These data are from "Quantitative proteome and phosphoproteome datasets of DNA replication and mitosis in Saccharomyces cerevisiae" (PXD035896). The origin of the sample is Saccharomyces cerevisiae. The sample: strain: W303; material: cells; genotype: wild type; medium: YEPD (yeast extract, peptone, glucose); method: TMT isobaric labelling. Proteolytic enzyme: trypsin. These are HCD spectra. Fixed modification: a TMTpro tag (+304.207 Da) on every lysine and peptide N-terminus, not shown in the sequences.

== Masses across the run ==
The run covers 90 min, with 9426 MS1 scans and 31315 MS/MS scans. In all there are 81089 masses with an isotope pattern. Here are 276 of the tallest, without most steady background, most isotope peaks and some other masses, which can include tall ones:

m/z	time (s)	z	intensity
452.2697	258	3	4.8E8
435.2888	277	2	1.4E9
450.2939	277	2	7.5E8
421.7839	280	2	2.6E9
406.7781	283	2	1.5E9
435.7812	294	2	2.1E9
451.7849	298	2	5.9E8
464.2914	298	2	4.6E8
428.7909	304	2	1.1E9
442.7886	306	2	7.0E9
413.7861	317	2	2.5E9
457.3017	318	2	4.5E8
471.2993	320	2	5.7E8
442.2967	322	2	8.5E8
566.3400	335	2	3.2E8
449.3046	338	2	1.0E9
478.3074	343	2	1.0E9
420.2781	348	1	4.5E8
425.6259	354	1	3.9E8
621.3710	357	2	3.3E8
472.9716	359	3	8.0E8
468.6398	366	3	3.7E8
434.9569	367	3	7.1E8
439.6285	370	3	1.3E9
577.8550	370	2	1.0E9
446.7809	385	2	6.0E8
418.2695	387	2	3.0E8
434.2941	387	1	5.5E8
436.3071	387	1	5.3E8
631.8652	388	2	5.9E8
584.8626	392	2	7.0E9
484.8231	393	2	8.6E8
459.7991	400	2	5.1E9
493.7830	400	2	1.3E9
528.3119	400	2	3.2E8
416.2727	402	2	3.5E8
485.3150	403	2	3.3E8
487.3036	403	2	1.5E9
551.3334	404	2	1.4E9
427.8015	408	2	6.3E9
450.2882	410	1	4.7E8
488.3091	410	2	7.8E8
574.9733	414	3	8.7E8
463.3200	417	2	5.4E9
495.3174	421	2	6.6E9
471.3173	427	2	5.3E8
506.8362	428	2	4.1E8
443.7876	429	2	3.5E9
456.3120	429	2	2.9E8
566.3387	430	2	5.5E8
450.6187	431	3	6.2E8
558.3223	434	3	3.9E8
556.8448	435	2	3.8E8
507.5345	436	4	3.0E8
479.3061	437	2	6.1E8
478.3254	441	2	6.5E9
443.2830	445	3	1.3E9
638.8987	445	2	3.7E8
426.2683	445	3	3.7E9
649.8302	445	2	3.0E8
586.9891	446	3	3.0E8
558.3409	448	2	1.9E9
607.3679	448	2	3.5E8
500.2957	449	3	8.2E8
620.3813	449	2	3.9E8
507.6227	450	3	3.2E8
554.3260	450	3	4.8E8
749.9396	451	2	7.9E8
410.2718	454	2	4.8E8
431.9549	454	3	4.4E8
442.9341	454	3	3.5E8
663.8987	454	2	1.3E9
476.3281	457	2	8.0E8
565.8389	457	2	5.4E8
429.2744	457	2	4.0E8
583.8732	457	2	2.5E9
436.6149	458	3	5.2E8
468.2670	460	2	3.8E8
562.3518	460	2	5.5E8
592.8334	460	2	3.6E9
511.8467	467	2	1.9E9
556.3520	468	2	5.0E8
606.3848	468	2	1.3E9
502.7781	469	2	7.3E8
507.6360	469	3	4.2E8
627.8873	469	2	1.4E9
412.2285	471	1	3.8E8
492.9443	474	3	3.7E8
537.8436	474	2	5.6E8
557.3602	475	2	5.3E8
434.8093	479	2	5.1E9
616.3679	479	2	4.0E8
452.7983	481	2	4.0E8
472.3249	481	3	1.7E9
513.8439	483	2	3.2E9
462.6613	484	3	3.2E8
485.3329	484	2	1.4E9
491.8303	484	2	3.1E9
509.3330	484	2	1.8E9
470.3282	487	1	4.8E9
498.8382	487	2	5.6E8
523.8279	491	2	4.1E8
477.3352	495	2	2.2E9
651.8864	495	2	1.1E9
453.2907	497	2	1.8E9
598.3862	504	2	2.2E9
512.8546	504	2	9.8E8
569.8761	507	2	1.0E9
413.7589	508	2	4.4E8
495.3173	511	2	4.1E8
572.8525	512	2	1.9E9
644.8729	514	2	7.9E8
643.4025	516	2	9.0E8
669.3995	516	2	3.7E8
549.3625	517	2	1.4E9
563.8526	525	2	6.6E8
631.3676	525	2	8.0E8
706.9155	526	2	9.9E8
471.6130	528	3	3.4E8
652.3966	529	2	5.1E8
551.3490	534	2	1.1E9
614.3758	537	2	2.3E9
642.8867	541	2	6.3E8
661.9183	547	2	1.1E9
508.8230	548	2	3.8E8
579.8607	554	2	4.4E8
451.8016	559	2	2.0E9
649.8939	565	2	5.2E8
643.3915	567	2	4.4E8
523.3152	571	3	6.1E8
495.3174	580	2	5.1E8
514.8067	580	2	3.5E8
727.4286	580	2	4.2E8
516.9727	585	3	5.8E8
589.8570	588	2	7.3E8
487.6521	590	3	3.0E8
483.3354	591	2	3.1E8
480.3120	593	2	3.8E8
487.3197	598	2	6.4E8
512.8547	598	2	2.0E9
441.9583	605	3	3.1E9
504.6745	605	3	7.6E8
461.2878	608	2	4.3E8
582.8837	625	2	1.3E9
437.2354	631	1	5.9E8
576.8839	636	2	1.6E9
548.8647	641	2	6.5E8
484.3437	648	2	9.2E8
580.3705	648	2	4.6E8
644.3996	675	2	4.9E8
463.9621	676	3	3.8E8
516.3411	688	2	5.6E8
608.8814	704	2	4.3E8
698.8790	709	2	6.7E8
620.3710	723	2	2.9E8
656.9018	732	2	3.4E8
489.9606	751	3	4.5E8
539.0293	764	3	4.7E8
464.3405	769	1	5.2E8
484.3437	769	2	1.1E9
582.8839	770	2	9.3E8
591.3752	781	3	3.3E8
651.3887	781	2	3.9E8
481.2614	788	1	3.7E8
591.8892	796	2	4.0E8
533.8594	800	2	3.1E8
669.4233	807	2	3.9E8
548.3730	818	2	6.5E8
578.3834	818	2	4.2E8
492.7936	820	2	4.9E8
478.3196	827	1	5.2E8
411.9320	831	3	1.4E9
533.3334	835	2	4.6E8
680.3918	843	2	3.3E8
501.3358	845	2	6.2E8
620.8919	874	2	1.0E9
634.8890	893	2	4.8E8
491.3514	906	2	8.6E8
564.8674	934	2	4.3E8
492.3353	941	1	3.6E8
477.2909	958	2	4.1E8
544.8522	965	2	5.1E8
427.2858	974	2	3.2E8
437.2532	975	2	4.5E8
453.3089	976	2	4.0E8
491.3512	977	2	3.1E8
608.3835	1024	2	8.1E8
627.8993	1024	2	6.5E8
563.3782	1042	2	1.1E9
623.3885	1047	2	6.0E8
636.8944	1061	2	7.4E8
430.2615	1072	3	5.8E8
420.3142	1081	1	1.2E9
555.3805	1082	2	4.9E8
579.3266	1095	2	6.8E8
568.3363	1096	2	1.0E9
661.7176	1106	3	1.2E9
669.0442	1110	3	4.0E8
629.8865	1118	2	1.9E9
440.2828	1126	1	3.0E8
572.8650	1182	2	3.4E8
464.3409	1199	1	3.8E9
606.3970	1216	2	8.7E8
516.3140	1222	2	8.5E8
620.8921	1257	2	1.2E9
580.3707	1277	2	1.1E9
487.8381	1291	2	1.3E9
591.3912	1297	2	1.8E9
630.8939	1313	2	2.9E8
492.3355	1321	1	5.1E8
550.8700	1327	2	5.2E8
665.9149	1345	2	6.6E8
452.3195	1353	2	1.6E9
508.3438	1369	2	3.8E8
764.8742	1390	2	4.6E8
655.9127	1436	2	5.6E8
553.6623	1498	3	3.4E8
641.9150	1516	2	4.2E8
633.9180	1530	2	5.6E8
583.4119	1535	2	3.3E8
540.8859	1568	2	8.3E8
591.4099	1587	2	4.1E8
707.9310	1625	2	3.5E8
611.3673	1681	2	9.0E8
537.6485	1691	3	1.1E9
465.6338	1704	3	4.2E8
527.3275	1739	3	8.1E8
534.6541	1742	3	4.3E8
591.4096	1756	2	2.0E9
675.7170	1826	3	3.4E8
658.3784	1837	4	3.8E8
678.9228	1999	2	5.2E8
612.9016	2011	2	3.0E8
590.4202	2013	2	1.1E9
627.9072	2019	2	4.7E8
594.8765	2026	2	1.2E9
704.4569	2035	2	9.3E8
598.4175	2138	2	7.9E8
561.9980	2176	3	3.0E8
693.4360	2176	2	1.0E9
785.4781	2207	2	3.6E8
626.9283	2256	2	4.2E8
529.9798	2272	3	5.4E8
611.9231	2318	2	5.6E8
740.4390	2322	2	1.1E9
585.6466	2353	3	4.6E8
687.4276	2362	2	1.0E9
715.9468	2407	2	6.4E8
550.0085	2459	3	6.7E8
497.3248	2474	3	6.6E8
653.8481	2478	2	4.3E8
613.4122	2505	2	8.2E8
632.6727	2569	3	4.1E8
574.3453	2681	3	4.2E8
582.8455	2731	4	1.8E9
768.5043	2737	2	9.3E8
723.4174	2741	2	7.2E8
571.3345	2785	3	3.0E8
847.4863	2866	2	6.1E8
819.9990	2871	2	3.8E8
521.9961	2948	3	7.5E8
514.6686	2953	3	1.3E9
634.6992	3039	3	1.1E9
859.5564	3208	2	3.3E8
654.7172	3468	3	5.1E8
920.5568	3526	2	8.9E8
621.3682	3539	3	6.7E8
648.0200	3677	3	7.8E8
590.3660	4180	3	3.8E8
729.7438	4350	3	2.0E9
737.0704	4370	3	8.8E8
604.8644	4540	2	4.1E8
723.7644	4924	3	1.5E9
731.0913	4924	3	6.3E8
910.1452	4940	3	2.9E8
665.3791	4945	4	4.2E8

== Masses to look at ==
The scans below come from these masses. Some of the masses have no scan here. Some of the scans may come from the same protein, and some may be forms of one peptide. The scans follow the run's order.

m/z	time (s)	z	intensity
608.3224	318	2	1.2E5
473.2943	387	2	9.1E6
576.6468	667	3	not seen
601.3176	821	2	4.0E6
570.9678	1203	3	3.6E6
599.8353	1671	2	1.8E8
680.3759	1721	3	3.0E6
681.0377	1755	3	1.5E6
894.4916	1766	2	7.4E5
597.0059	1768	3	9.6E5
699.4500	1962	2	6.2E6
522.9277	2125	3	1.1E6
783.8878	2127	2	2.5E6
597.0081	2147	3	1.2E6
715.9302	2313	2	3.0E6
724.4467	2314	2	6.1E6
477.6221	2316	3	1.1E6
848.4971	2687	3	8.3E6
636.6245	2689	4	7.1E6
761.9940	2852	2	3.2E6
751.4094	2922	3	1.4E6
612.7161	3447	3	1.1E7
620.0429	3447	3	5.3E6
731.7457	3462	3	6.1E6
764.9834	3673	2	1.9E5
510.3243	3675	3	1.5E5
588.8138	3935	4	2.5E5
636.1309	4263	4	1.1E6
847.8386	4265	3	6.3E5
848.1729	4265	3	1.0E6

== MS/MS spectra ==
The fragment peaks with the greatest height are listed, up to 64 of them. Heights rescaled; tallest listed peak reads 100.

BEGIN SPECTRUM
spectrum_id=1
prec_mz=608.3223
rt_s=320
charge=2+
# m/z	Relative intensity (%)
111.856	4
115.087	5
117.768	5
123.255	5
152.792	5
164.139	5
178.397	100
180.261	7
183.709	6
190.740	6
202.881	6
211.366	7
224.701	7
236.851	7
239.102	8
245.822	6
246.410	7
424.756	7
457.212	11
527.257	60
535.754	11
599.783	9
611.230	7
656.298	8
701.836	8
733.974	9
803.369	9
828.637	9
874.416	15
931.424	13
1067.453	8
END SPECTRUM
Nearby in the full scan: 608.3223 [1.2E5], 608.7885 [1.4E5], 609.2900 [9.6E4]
Peaks accounted for: no assignments
Peptide: not identified

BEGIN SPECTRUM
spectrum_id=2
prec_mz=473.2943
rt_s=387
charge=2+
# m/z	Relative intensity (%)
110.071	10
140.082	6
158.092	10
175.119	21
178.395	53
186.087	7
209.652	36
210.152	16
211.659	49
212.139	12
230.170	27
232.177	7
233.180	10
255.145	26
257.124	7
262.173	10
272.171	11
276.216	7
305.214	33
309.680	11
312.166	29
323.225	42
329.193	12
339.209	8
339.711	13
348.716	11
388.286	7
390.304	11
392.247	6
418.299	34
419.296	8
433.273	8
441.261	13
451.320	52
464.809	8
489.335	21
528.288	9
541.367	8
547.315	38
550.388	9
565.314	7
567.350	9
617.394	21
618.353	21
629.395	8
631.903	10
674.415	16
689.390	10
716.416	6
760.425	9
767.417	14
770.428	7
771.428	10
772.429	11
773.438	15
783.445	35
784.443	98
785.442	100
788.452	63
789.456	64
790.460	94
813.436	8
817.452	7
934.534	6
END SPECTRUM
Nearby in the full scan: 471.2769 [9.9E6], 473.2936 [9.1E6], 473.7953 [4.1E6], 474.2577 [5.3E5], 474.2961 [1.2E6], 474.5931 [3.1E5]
Peaks accounted for: no assignments
Peptide: not identified

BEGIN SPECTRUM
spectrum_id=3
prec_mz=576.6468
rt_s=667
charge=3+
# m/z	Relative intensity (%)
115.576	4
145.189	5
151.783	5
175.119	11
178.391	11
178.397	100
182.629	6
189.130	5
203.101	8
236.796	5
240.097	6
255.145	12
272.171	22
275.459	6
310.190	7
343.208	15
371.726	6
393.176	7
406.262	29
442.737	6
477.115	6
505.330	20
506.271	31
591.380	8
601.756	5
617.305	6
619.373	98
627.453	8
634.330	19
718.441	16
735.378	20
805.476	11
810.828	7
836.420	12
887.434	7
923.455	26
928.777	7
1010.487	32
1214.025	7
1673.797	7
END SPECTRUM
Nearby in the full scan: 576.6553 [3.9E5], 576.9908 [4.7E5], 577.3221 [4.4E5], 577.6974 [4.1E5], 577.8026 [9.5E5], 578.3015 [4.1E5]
Peaks accounted for: y1 175.119, y2 272.171, y3 343.208, y4 506.271, y5 634.330, y6 735.378, y7 836.420, y8 923.455, y9 1010.487, b1 406.262, b2 505.330, b3 619.373, b4 718.441, b5 805.476, y2-NH3 255.145, y5-NH3 617.305, a3 591.380, internal-TT 203.101, internal-TQY 393.176
Peptide: TVNVSSTTQYAPR (prob. 0.99)
Protein: RNA exonuclease 4 (REX4, Q08237)

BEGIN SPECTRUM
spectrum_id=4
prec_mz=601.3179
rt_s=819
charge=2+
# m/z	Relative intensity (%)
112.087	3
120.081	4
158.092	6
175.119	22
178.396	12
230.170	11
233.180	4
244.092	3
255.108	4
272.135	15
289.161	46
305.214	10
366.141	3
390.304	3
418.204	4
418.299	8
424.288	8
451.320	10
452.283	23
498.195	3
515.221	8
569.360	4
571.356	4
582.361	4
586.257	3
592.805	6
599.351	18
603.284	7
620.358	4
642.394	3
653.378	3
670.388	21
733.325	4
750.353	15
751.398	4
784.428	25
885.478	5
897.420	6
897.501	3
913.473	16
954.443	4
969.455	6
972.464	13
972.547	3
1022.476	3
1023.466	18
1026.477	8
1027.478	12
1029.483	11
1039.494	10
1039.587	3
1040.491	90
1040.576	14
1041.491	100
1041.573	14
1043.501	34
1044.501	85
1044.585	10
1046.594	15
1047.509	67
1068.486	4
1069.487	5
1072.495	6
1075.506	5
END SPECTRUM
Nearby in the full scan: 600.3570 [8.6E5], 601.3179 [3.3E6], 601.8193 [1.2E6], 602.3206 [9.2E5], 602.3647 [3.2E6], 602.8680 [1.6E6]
Peaks accounted for: y1 175.119, y2 289.161, y3 418.204, y5 603.284, y6 750.353, b1 452.283, b2 599.351, b3 670.388, b4 784.428, b5 913.473, y1-NH3 158.092, y2-NH3 272.135, y4-NH3 515.221, y5-NH3 586.257, y6-NH3 733.325, a1 424.288, a2 571.356, a3 642.394, a5 885.478, parent-NH3²⁺ 592.805, imm R-NH3 112.087, imm F 120.081, intact tag 305.214
Peptide: FFANENR (prob. 0.99)
Protein: Non-histone chromosomal protein 6A (NHP6A, P11632) (or a close relative)

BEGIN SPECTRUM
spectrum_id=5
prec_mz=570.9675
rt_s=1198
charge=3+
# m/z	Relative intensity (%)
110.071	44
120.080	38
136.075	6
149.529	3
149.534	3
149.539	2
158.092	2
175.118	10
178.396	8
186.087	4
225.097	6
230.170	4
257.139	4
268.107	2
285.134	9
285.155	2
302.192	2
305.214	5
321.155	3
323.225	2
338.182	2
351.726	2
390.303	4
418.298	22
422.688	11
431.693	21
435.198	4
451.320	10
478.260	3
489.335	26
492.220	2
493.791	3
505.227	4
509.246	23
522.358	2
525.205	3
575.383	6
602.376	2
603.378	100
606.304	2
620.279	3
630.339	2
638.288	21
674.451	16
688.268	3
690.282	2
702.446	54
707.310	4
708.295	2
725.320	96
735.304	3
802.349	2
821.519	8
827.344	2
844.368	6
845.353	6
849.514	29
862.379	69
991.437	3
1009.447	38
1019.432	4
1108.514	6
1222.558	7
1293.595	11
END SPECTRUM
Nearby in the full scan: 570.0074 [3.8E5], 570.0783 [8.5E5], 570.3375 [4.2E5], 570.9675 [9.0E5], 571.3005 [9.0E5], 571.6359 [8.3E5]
Peaks accounted for: y1 175.118, y2 338.182, y4 509.246, y5 638.288, y6 725.320, y7 862.379, y7²⁺ 431.693, y8 1009.447, y8²⁺ 505.227, y9 1108.514, y10 1222.558, y11 1293.595, b1 418.298, b2 489.335, b3 603.378, b4 702.446, b5 849.514, b6²⁺ 493.791, b9²⁺ 630.339, y1-NH3 158.092, y2-NH3 321.155, y3-NH3 435.198, y4-NH3 492.220, y5-H2O 620.279, y6-H2O 707.310, y6-NH3 708.295, y7-H2O 844.368, y7-NH3 845.353, y7-H2O²⁺ 422.688, y8-H2O 991.437, a1 390.303, a3 575.383, a4 674.451, a5 821.519, internal-AN 186.087, internal-HS 225.097, internal-FH-CO 257.139, internal-FH 285.134, internal-ANV 285.155, imm H 110.071, imm F 120.080, imm Y 136.075, intact tag 305.214
Peptide: LANVFHSEGNYR (prob. 0.99)
Protein: NET1-associated nuclear protein 1 (NAN1, Q02931)

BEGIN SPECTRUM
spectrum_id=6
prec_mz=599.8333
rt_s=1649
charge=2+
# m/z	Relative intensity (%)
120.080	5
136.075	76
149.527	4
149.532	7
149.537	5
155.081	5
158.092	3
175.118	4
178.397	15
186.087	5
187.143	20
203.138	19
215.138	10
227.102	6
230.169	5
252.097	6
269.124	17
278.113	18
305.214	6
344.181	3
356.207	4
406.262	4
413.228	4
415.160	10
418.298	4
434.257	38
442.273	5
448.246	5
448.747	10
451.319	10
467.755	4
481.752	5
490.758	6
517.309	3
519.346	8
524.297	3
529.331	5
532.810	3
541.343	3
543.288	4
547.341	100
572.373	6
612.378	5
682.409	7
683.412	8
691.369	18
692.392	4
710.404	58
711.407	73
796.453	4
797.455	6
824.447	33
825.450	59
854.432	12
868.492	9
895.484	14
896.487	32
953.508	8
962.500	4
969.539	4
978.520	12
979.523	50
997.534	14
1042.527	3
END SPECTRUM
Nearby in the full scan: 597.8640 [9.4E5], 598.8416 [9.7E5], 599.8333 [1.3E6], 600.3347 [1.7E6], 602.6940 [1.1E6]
Peaks accounted for: y2 203.138, b1 434.257, b2 547.341, b3 710.404, b4 824.447, b5 895.484, b2-H2O 529.331, b3-H2O 692.392, b6-H2O 978.520, a1 406.262, a2 519.346, a3 682.409, a4 796.453, internal-NA-CO 158.092, internal-NA 186.087, internal-TL-CO 187.143, internal-TL 215.138, internal-YN 278.113, imm Y 136.075, intact tag 305.214
Peptide: ELYNATLA (prob. 0.70); or another sequence or form (prob. 0.30)
Protein: Non-histone chromosomal protein 6A (NHP6A, P11632), if the peptide is right

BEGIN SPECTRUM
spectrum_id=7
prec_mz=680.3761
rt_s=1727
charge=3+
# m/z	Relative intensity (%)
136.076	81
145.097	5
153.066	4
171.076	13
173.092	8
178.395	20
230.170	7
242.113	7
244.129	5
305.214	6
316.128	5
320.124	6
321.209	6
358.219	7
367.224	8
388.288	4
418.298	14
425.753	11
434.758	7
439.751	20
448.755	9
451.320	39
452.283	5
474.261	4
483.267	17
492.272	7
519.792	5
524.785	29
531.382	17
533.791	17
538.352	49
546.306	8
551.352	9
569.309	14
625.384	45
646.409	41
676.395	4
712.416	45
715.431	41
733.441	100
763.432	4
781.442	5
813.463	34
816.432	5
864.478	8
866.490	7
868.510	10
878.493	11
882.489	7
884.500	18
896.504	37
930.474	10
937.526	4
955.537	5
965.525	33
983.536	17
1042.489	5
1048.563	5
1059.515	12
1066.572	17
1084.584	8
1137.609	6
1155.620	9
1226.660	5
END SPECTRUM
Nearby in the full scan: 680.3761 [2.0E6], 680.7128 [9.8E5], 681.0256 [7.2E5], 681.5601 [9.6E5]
Peaks accounted for: y1 451.320, y2 538.352, y3 625.384, y4 712.416, y5 813.463, y6 884.500, y7 955.537, b1 418.298, b2 531.382, b3 646.409, b4 733.441, b5 896.504, b6 983.536, b7 1084.584, b8 1155.620, b9 1226.660, y6-H2O 866.490, y7-H2O 937.526, y8-H2O²⁺ 519.792, b4-H2O 715.431, b5-H2O 878.493, b6-H2O 965.525, b7-H2O 1066.572, b8-H2O 1137.609, a5 868.510, internal-TA-CO 145.097, internal-TA 173.092, internal-TAA 244.129, imm Y 136.076, intact tag 305.214
Peptide: LLDSYSTAATSSSK (prob. 0.99)
Protein: Pre-mRNA polyadenylation factor FIP1 (FIP1, P45976)

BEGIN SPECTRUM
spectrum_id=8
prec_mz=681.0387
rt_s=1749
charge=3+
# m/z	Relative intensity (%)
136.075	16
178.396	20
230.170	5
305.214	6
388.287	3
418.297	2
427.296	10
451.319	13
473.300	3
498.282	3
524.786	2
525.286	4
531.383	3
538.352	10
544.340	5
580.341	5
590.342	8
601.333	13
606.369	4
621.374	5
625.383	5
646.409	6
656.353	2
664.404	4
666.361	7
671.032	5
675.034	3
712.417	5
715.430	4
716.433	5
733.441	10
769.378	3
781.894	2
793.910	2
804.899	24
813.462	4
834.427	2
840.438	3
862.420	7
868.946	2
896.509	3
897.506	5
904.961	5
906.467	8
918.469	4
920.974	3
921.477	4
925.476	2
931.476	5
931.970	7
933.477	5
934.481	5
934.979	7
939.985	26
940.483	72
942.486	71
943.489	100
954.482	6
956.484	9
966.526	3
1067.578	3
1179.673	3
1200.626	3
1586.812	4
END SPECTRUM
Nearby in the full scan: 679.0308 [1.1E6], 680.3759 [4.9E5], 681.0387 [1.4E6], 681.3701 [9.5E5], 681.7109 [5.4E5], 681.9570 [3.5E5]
Peaks accounted for: y1 451.319, y2 538.352, y3 625.383, y4 712.417, y5 813.462, b1 418.297, b2 531.383, b3 646.409, b4 733.441, b5 896.509, b4-H2O 715.430, imm Y 136.075, intact tag 305.214, b4-H2O iso1 716.433, b5 iso1 897.506
Peptide: LLDSYSTAATSSSK via the M+2 peak (prob. 0.90)
Protein: Pre-mRNA polyadenylation factor FIP1 (FIP1, P45976)

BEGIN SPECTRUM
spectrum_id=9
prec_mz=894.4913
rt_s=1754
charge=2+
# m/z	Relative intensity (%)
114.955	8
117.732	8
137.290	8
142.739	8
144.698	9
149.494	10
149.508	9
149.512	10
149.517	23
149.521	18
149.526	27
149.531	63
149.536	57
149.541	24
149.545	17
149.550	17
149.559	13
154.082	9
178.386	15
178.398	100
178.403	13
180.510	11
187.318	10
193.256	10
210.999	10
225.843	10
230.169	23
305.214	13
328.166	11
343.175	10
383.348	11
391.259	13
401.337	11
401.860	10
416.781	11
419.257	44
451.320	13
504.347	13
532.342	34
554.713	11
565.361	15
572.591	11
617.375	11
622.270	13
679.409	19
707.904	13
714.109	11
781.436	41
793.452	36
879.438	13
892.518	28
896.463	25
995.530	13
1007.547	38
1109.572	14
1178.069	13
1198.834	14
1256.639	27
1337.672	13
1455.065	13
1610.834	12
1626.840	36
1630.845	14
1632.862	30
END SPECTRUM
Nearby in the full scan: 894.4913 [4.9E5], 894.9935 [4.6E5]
Peaks accounted for: y1 451.320, y2 565.361, y4 781.436, y5 896.463, y6 995.530, y7 1109.572, y8 1256.639, b1 419.257, b2 532.342, b3 679.409, b4 793.452, b5 892.518, b6 1007.547, b9 1337.672, y5-NH3 879.438, a1 391.259, a2 504.347, intact tag 305.214
Peptide: NIFNVDSENK (prob. 0.99)
Protein: MICOS complex subunit MIC27 (MIC27, P50945)

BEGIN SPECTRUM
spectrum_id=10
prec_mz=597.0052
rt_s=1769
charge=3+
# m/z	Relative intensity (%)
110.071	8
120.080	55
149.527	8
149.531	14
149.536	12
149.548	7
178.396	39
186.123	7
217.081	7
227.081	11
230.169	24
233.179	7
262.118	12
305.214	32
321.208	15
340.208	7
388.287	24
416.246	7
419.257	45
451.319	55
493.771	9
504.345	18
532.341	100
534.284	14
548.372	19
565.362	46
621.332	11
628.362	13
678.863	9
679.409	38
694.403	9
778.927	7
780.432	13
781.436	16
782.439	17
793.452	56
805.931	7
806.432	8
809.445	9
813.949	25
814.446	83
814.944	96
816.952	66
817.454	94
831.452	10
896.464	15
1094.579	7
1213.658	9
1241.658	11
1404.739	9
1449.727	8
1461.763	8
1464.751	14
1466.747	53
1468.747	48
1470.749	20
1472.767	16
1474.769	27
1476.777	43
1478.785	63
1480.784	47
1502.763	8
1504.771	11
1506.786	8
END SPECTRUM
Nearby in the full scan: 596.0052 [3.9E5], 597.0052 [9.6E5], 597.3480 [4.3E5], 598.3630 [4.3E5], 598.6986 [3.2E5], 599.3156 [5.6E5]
Peaks accounted for: y1 451.319, y2 565.362, y3 694.403, y4 781.436, y5 896.464, b1 419.257, b2 532.341, b3 679.409, b4 793.452, b7 1094.579, a2 504.345, imm F 120.080, intact tag 305.214, y4 iso1 782.439
Peptide: NIFNVDSENK via the M+1 peak (prob. 0.90)
Protein: MICOS complex subunit MIC27 (MIC27, P50945)

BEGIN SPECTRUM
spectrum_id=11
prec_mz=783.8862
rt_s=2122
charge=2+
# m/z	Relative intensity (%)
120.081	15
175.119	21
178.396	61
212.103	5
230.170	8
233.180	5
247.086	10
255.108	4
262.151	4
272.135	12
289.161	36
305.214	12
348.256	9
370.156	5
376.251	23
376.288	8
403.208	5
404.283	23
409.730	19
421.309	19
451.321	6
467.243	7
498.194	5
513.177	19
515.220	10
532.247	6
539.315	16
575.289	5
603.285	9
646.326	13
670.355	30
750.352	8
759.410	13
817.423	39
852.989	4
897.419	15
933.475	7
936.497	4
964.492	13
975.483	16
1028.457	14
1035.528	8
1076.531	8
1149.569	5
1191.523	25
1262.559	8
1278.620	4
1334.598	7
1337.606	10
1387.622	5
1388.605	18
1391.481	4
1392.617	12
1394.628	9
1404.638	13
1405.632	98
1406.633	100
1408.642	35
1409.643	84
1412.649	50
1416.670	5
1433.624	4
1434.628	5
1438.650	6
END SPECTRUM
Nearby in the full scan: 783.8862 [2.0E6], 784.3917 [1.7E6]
Compared with scan 4, this peptide measures about 365.14 Da heavier. The peaks in common include that scan's y1, y2, y5 and y6. Shifted by that mass: scan 4's b1 to 817.423 (b4 here), b2 to 964.492 (b5 here), b3 to 1035.528 (b6 here), b4 to 1149.569 (b7 here), b5 to 1278.620 (b8 here).
Peaks accounted for: y1 175.119, y2 289.161, y4 532.247, y5 603.285, y6 750.352, y7 897.419, y8 1028.457, y9 1191.523, b1 376.251, b2 539.315, b3 670.355, b4 817.423, b5 964.492, b6 1035.528, b7 1149.569, b8 1278.620, y2-NH3 272.135, y4-NH3 515.220, a1 348.256, a5 936.497, imm F 120.081, intact tag 305.214
Peptide: AYMFFANENR (prob. 0.99)
Protein: Non-histone chromosomal protein 6A (NHP6A, P11632) (or a close relative)

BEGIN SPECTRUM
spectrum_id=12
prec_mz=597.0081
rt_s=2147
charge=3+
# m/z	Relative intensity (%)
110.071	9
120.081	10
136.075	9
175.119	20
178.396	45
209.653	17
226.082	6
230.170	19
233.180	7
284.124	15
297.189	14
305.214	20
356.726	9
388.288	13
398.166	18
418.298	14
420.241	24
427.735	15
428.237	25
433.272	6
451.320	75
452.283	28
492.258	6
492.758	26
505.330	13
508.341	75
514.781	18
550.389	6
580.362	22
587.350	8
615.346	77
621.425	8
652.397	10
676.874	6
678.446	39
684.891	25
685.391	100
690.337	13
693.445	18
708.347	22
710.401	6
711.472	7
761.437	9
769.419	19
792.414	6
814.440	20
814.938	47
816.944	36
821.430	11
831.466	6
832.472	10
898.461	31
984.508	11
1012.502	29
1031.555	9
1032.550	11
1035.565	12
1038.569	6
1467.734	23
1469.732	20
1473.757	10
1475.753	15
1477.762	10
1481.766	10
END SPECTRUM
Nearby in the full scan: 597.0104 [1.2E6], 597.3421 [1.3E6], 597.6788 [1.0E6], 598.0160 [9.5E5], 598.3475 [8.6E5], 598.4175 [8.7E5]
Peaks accounted for: y1 451.320, y2 508.341, y3 621.425, y4 678.446, b1 452.283, b2 615.346, b4 769.419, b5 898.461, b6 1012.502, a2 587.350, a6 984.508, internal-PGE 284.124, internal-PGEN 398.166, imm F 120.081, imm Y 136.075, intact tag 305.214
Peptide: FYPGENVGIGK (prob. 0.99)
Protein: Large ribosomal subunit protein bL27m (MRP7, P12687)

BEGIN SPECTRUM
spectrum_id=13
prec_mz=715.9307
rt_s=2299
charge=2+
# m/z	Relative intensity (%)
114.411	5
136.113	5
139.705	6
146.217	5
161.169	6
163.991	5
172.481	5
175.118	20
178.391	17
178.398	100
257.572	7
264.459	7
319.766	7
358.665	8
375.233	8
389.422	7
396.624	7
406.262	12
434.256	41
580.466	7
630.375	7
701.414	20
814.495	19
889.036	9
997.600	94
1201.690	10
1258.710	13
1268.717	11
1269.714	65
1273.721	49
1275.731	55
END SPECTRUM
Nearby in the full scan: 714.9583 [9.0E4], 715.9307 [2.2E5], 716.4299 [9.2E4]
Peaks accounted for: y1 175.118, y3 375.233, y9 997.600, b1 434.256, b3 630.375, b4 701.414, b5 814.495, a1 406.262
Peptide: EPVALIETVR (prob. 0.99)
Protein: 26S proteasome regulatory subunit RPN2 (RPN2, P32565)

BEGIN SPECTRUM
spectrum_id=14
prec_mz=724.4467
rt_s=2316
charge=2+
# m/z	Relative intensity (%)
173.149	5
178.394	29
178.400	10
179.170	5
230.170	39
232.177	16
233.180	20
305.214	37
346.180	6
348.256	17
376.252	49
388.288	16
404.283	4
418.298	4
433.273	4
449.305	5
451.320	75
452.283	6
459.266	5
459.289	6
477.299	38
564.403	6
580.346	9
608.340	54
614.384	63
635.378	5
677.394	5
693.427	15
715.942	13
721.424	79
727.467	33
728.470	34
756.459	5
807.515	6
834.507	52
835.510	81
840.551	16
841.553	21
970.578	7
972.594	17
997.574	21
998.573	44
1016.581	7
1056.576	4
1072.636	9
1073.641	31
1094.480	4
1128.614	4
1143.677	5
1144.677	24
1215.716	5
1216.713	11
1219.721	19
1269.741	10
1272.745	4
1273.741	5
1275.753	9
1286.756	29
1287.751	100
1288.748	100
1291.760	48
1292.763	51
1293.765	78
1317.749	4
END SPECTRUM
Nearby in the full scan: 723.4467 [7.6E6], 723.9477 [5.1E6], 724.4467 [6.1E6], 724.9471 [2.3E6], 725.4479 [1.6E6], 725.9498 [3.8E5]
Peaks accounted for: y1 451.320, y2 614.384, y3 727.467, y4 840.551, y6 1072.636, b1 376.252, b2 477.299, b3 608.340, b4 721.424, b5 834.507, b6 997.574, b2-H2O 459.289, a1 348.256, a2 449.305, a3 580.346, a4 693.427, internal-TML 346.180, internal-TMLL 459.266, intact tag 305.214
Peptide: ATMLLYK (prob. 0.99)
Protein: RNA exonuclease 4 (REX4, Q08237)

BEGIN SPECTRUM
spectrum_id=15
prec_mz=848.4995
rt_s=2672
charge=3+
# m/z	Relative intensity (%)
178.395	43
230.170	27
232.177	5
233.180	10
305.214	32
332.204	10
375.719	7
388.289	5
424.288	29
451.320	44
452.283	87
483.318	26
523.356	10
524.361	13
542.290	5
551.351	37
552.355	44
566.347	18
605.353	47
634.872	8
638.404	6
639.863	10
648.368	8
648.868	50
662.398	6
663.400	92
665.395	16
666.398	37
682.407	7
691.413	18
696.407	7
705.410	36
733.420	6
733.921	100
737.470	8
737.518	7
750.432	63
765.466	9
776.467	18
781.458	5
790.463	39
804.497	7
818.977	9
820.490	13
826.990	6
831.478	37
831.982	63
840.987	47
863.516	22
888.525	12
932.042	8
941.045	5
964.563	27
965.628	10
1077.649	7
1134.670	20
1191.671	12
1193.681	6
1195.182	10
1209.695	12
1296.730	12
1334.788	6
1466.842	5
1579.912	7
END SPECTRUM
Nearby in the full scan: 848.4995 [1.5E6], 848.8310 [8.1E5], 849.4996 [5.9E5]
Peaks accounted for: y1 451.320, y2 566.347, y3 663.400, y3²⁺ 332.204, y4 750.432, y4²⁺ 375.719, y5 863.516, y6 964.563, y7 1077.649, y8 1134.670, y10 1334.788, b1 737.518, b3 965.628, b3²⁺ 483.318, b5 1209.695, b5²⁺ 605.353, b6 1296.730, b6²⁺ 648.868, b7²⁺ 705.410, b8 1466.842, b8²⁺ 733.921, b9 1579.912, b9²⁺ 790.463, b10²⁺ 840.987, b12²⁺ 941.045, b6-H2O²⁺ 639.863, b7-H2O²⁺ 696.407, b9-H2O²⁺ 781.458, b10-H2O²⁺ 831.982, b11-H2O²⁺ 888.525, b12-H2O²⁺ 932.042, intact tag 305.214
Peptide: KLDEDSIGLTLSPDK (prob. 0.99)
Protein: rRNA-processing protein EFG1 (EFG1, Q3E705)

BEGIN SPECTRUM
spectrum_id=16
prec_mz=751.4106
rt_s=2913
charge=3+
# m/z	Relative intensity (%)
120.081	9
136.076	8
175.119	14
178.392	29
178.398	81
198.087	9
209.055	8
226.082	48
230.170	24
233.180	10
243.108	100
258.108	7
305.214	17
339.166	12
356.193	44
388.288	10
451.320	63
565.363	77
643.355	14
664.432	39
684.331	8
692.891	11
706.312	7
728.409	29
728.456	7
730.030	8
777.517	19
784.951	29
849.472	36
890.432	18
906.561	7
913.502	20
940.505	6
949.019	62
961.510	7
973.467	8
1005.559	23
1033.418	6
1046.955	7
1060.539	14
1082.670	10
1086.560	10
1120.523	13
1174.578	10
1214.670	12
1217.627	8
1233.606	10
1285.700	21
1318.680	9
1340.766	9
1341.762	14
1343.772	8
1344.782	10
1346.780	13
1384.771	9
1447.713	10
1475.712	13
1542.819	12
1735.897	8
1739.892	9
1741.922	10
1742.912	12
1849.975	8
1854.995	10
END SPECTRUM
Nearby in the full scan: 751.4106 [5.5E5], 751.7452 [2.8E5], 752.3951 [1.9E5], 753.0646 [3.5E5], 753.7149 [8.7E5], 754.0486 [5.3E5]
Peaks accounted for: no assignments
Peptide: unassigned

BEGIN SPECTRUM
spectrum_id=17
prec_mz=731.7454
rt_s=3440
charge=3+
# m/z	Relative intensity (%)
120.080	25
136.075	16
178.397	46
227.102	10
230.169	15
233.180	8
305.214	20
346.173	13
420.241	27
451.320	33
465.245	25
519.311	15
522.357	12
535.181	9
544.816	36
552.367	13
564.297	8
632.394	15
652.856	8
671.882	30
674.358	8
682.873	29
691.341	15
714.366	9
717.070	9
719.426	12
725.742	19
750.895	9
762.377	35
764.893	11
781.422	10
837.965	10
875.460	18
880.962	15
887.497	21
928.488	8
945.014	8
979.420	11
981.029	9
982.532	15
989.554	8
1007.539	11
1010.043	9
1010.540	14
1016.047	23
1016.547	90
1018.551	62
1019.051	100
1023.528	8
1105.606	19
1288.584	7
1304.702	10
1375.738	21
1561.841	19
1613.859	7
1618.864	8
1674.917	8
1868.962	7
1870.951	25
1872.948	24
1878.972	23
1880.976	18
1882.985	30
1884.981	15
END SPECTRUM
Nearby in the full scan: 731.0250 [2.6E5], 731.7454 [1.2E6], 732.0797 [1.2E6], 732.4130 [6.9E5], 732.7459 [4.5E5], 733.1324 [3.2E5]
Peaks accounted for: no assignments
Peptide: none found

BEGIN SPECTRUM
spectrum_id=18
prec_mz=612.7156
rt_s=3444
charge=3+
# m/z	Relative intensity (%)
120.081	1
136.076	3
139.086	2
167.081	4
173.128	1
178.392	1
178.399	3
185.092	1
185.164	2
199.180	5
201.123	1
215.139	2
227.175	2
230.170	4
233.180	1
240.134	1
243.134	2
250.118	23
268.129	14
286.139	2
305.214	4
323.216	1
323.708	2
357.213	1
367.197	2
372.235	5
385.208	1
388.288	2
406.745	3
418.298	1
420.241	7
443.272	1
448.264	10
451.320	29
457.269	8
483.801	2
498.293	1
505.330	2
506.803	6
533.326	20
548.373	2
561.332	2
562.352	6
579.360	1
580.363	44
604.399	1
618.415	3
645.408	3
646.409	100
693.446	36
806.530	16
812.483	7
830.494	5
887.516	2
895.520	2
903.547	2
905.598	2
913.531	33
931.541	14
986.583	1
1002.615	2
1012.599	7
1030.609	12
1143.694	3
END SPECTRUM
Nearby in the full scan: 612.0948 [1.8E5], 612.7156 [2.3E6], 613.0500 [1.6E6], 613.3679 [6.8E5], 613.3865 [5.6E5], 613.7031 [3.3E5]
Peaks accounted for: y1 451.320, y2 580.363, y3 693.446, y4 806.530, y5 905.598, b1 420.241, b2 533.326, b3 646.409, b5 830.494, b6 931.541, b7 1030.609, b8 1143.694, y2-H2O 562.352, b5-H2O 812.483, b6-H2O 913.531, b7-H2O 1012.599, a2 505.330, a3 618.415, a6 903.547, a7 1002.615, internal-PS-H2O 167.081, internal-TV-CO 173.128, internal-PS 185.092, internal-IL-CO 199.180, internal-TV 201.123, internal-IE-CO 215.139, internal-IL 227.175, internal-IE 243.134, internal-PST-H2O 268.129, internal-PST 286.139, internal-PSTV 385.208, internal-PSTVI 498.293, intact tag 305.214
Peptide: DILPSTVIIEK (prob. 0.99)
Protein: rRNA-processing protein EFG1 (EFG1, Q3E705)

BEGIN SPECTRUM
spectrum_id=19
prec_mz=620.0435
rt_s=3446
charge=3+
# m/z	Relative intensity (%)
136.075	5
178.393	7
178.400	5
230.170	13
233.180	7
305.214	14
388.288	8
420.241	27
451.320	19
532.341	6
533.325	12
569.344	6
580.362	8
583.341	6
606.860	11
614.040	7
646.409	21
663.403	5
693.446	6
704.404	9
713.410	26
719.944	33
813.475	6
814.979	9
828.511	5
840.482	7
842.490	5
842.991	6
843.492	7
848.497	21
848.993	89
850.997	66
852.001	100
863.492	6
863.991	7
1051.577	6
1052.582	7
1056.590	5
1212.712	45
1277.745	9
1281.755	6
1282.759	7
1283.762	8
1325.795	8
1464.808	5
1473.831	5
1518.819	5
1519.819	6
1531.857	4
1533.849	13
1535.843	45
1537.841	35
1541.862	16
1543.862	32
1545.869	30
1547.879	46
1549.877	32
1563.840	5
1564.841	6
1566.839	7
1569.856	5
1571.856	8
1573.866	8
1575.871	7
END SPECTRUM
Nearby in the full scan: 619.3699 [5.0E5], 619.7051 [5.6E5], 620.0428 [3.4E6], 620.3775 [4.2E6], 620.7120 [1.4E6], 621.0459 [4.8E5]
Peaks accounted for: no assignments
Peptide: unknown

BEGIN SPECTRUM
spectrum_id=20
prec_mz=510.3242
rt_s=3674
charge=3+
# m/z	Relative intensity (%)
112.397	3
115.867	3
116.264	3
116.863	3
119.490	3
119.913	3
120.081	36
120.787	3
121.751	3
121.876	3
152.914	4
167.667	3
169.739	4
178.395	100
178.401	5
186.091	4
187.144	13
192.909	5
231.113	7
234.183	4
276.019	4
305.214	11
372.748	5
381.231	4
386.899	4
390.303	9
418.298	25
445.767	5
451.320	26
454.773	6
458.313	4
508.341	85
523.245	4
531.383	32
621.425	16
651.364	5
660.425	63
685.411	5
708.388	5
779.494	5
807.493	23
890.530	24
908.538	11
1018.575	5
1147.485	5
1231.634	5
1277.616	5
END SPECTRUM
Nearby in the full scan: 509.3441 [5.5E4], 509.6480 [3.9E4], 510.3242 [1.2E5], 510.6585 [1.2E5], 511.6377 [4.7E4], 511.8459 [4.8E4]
Peaks accounted for: y1 451.320, y2 508.341, y3 621.425, b1 418.298, b2 531.383, b3 660.425, b4 807.493, b5 908.538, b5-H2O 890.530, a1 390.303, a4 779.494, imm F 120.081, intact tag 305.214
Peptide: IIEFTLGK (prob. 0.98)
Protein: Uncharacterized protein YMR209C (YMR209C, Q03648)

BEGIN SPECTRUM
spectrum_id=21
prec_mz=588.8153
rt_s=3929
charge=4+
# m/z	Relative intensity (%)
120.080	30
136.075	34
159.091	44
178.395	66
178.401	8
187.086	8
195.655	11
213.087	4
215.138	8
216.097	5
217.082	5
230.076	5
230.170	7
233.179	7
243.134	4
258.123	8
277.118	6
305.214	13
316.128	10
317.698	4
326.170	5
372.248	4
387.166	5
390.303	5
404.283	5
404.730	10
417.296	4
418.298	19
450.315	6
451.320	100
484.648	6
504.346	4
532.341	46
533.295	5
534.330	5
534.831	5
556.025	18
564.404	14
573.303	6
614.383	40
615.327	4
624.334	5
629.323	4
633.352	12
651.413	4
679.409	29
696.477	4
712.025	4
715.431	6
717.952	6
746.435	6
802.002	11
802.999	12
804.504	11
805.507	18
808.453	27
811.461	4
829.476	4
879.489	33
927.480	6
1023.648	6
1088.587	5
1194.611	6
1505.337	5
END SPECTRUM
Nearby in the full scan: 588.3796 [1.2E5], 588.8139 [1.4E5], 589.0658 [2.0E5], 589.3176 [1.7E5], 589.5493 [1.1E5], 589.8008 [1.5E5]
Peaks accounted for: y1 451.320, y2 614.383, y3 715.431, y4 829.476, b1 418.298, b2 532.341, b3 679.409, b4 808.453, b5 879.489, b7 1194.611, y4-H2O 811.461, y5-NH3 927.480, a1 390.303, a2 504.346, a3 651.413, internal-LT 215.138, internal-NT 216.097, internal-TD 217.082, internal-DN 230.076, internal-EL 243.134, internal-AW 258.123, internal-FE 277.118, internal-WE 316.128, internal-EAW 387.166, imm F 120.080, imm Y 136.075, imm W 159.091, intact tag 305.214
Peptide: INFEAWELTDNTYK (prob. 0.99)
Protein: Suppressor protein SRP40 (SRP40, P32583)

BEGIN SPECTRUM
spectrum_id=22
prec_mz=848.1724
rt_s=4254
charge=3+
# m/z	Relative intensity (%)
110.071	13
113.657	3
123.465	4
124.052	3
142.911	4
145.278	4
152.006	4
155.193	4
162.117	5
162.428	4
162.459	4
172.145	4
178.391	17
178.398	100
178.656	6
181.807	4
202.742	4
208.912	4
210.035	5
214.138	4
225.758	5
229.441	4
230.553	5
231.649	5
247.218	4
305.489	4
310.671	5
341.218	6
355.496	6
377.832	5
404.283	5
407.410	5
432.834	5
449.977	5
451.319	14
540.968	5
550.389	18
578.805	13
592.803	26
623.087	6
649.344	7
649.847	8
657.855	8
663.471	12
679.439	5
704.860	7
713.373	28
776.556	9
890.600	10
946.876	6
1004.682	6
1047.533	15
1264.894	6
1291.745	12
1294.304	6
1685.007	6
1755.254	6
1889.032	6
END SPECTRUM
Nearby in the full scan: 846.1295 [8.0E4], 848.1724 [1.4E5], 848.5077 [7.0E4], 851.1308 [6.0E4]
Peaks accounted for: y1 451.319, y2 550.389, y3 663.471, y4 776.556, y5 890.600, b7 1047.533, b8²⁺ 592.803, b9²⁺ 649.344, b10²⁺ 713.373, b10-NH3²⁺ 704.860, internal-LLN 341.218, imm H 110.071, b9²⁺ iso1 649.847
Peptide: LNNGTNEHIQLLNLLVK via the M+1 peak (prob. 0.99)
Protein: Replication factor C subunit 2 (RFC2, P40348)

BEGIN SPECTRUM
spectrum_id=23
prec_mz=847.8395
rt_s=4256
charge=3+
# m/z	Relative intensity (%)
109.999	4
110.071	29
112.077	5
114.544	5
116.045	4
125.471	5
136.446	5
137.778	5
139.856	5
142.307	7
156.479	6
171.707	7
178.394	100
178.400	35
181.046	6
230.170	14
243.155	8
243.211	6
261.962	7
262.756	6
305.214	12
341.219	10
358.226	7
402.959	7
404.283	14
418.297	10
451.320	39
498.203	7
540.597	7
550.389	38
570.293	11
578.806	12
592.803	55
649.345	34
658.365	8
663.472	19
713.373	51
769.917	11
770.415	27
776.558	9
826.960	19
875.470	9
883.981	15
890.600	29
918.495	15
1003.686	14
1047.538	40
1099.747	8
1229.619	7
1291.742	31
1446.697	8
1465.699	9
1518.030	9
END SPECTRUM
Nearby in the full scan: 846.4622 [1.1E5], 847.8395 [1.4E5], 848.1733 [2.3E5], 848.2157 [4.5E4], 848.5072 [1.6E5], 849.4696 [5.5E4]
Peaks accounted for: y1 451.320, y2 550.389, y3 663.472, y4 776.558, y5 890.600, y6 1003.686, b1 418.297, b6 918.495, b7 1047.538, b8²⁺ 592.803, b9²⁺ 649.345, b10²⁺ 713.373, b11²⁺ 769.917, y7-NH3 1099.747, internal-LLN 341.219, imm H 110.071, intact tag 305.214
Peptide: LNNGTNEHIQLLNLLVK (prob. 0.99)
Protein: Replication factor C subunit 2 (RFC2, P40348)

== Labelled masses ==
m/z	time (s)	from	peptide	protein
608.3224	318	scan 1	unassigned	-
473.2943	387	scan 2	unassigned	-
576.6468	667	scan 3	TVNVSSTTQYAPR	REX4
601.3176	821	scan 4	FFANENR	NHP6A (or a close relative)
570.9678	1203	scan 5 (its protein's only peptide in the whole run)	LANVFHSEGNYR	NAN1 (rests on one peptide)
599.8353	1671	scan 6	ELYNATLA (uncertain)	NHP6A, if the peptide is right
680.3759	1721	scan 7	LLDSYSTAATSSSK	FIP1
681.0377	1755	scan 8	LLDSYSTAATSSSK via the M+2 peak	FIP1
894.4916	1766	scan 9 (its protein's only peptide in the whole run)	NIFNVDSENK	MIC27 (rests on one peptide)
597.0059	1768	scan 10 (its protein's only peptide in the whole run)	NIFNVDSENK via the M+1 peak	MIC27 (rests on one peptide)
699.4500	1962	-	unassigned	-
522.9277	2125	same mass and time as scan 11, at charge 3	AYMFFANENR	NHP6A (or a close relative)
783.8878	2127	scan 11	AYMFFANENR	NHP6A (or a close relative)
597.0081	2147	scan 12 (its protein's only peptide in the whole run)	FYPGENVGIGK	MRP7 (rests on one peptide)
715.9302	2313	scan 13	EPVALIETVR	RPN2
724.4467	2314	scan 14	ATMLLYK	REX4
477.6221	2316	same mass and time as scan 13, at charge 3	EPVALIETVR	RPN2
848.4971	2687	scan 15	KLDEDSIGLTLSPDK	EFG1
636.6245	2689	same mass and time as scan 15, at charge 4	KLDEDSIGLTLSPDK	EFG1
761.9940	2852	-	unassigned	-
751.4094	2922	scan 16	unassigned	-
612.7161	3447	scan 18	DILPSTVIIEK	EFG1
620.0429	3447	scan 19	unassigned	-
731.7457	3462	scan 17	unassigned	-
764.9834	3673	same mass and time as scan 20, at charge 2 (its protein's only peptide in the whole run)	IIEFTLGK	YMR209C (rests on one peptide)
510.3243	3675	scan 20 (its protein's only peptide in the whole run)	IIEFTLGK	YMR209C (rests on one peptide)
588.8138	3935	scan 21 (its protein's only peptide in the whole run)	INFEAWELTDNTYK	SRP40 (rests on one peptide)
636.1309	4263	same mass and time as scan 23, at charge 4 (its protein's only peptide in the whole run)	LNNGTNEHIQLLNLLVK	RFC2 (rests on one peptide)
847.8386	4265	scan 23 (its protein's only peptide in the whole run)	LNNGTNEHIQLLNLLVK	RFC2 (rests on one peptide)
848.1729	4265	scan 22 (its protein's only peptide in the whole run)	LNNGTNEHIQLLNLLVK via the M+1 peak	RFC2 (rests on one peptide)

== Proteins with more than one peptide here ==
- Scans 3 and 14: 2 peptides of RNA exonuclease 4 (REX4, Q08237). These scans cover residues 39-51 and 268-274 of its 289 residues.
- Scans 4 and 11: 2 peptides of Non-histone chromosomal protein 6A (NHP6A, P11632). These scans cover residues 27-36 of its 93 residues. Each could also come from a close relative. Scan 6 may belong here too.
- Scans 15 and 18: 2 peptides of rRNA-processing protein EFG1 (EFG1, Q3E705). These scans cover residues 45-55 and 188-202 of its 233 residues.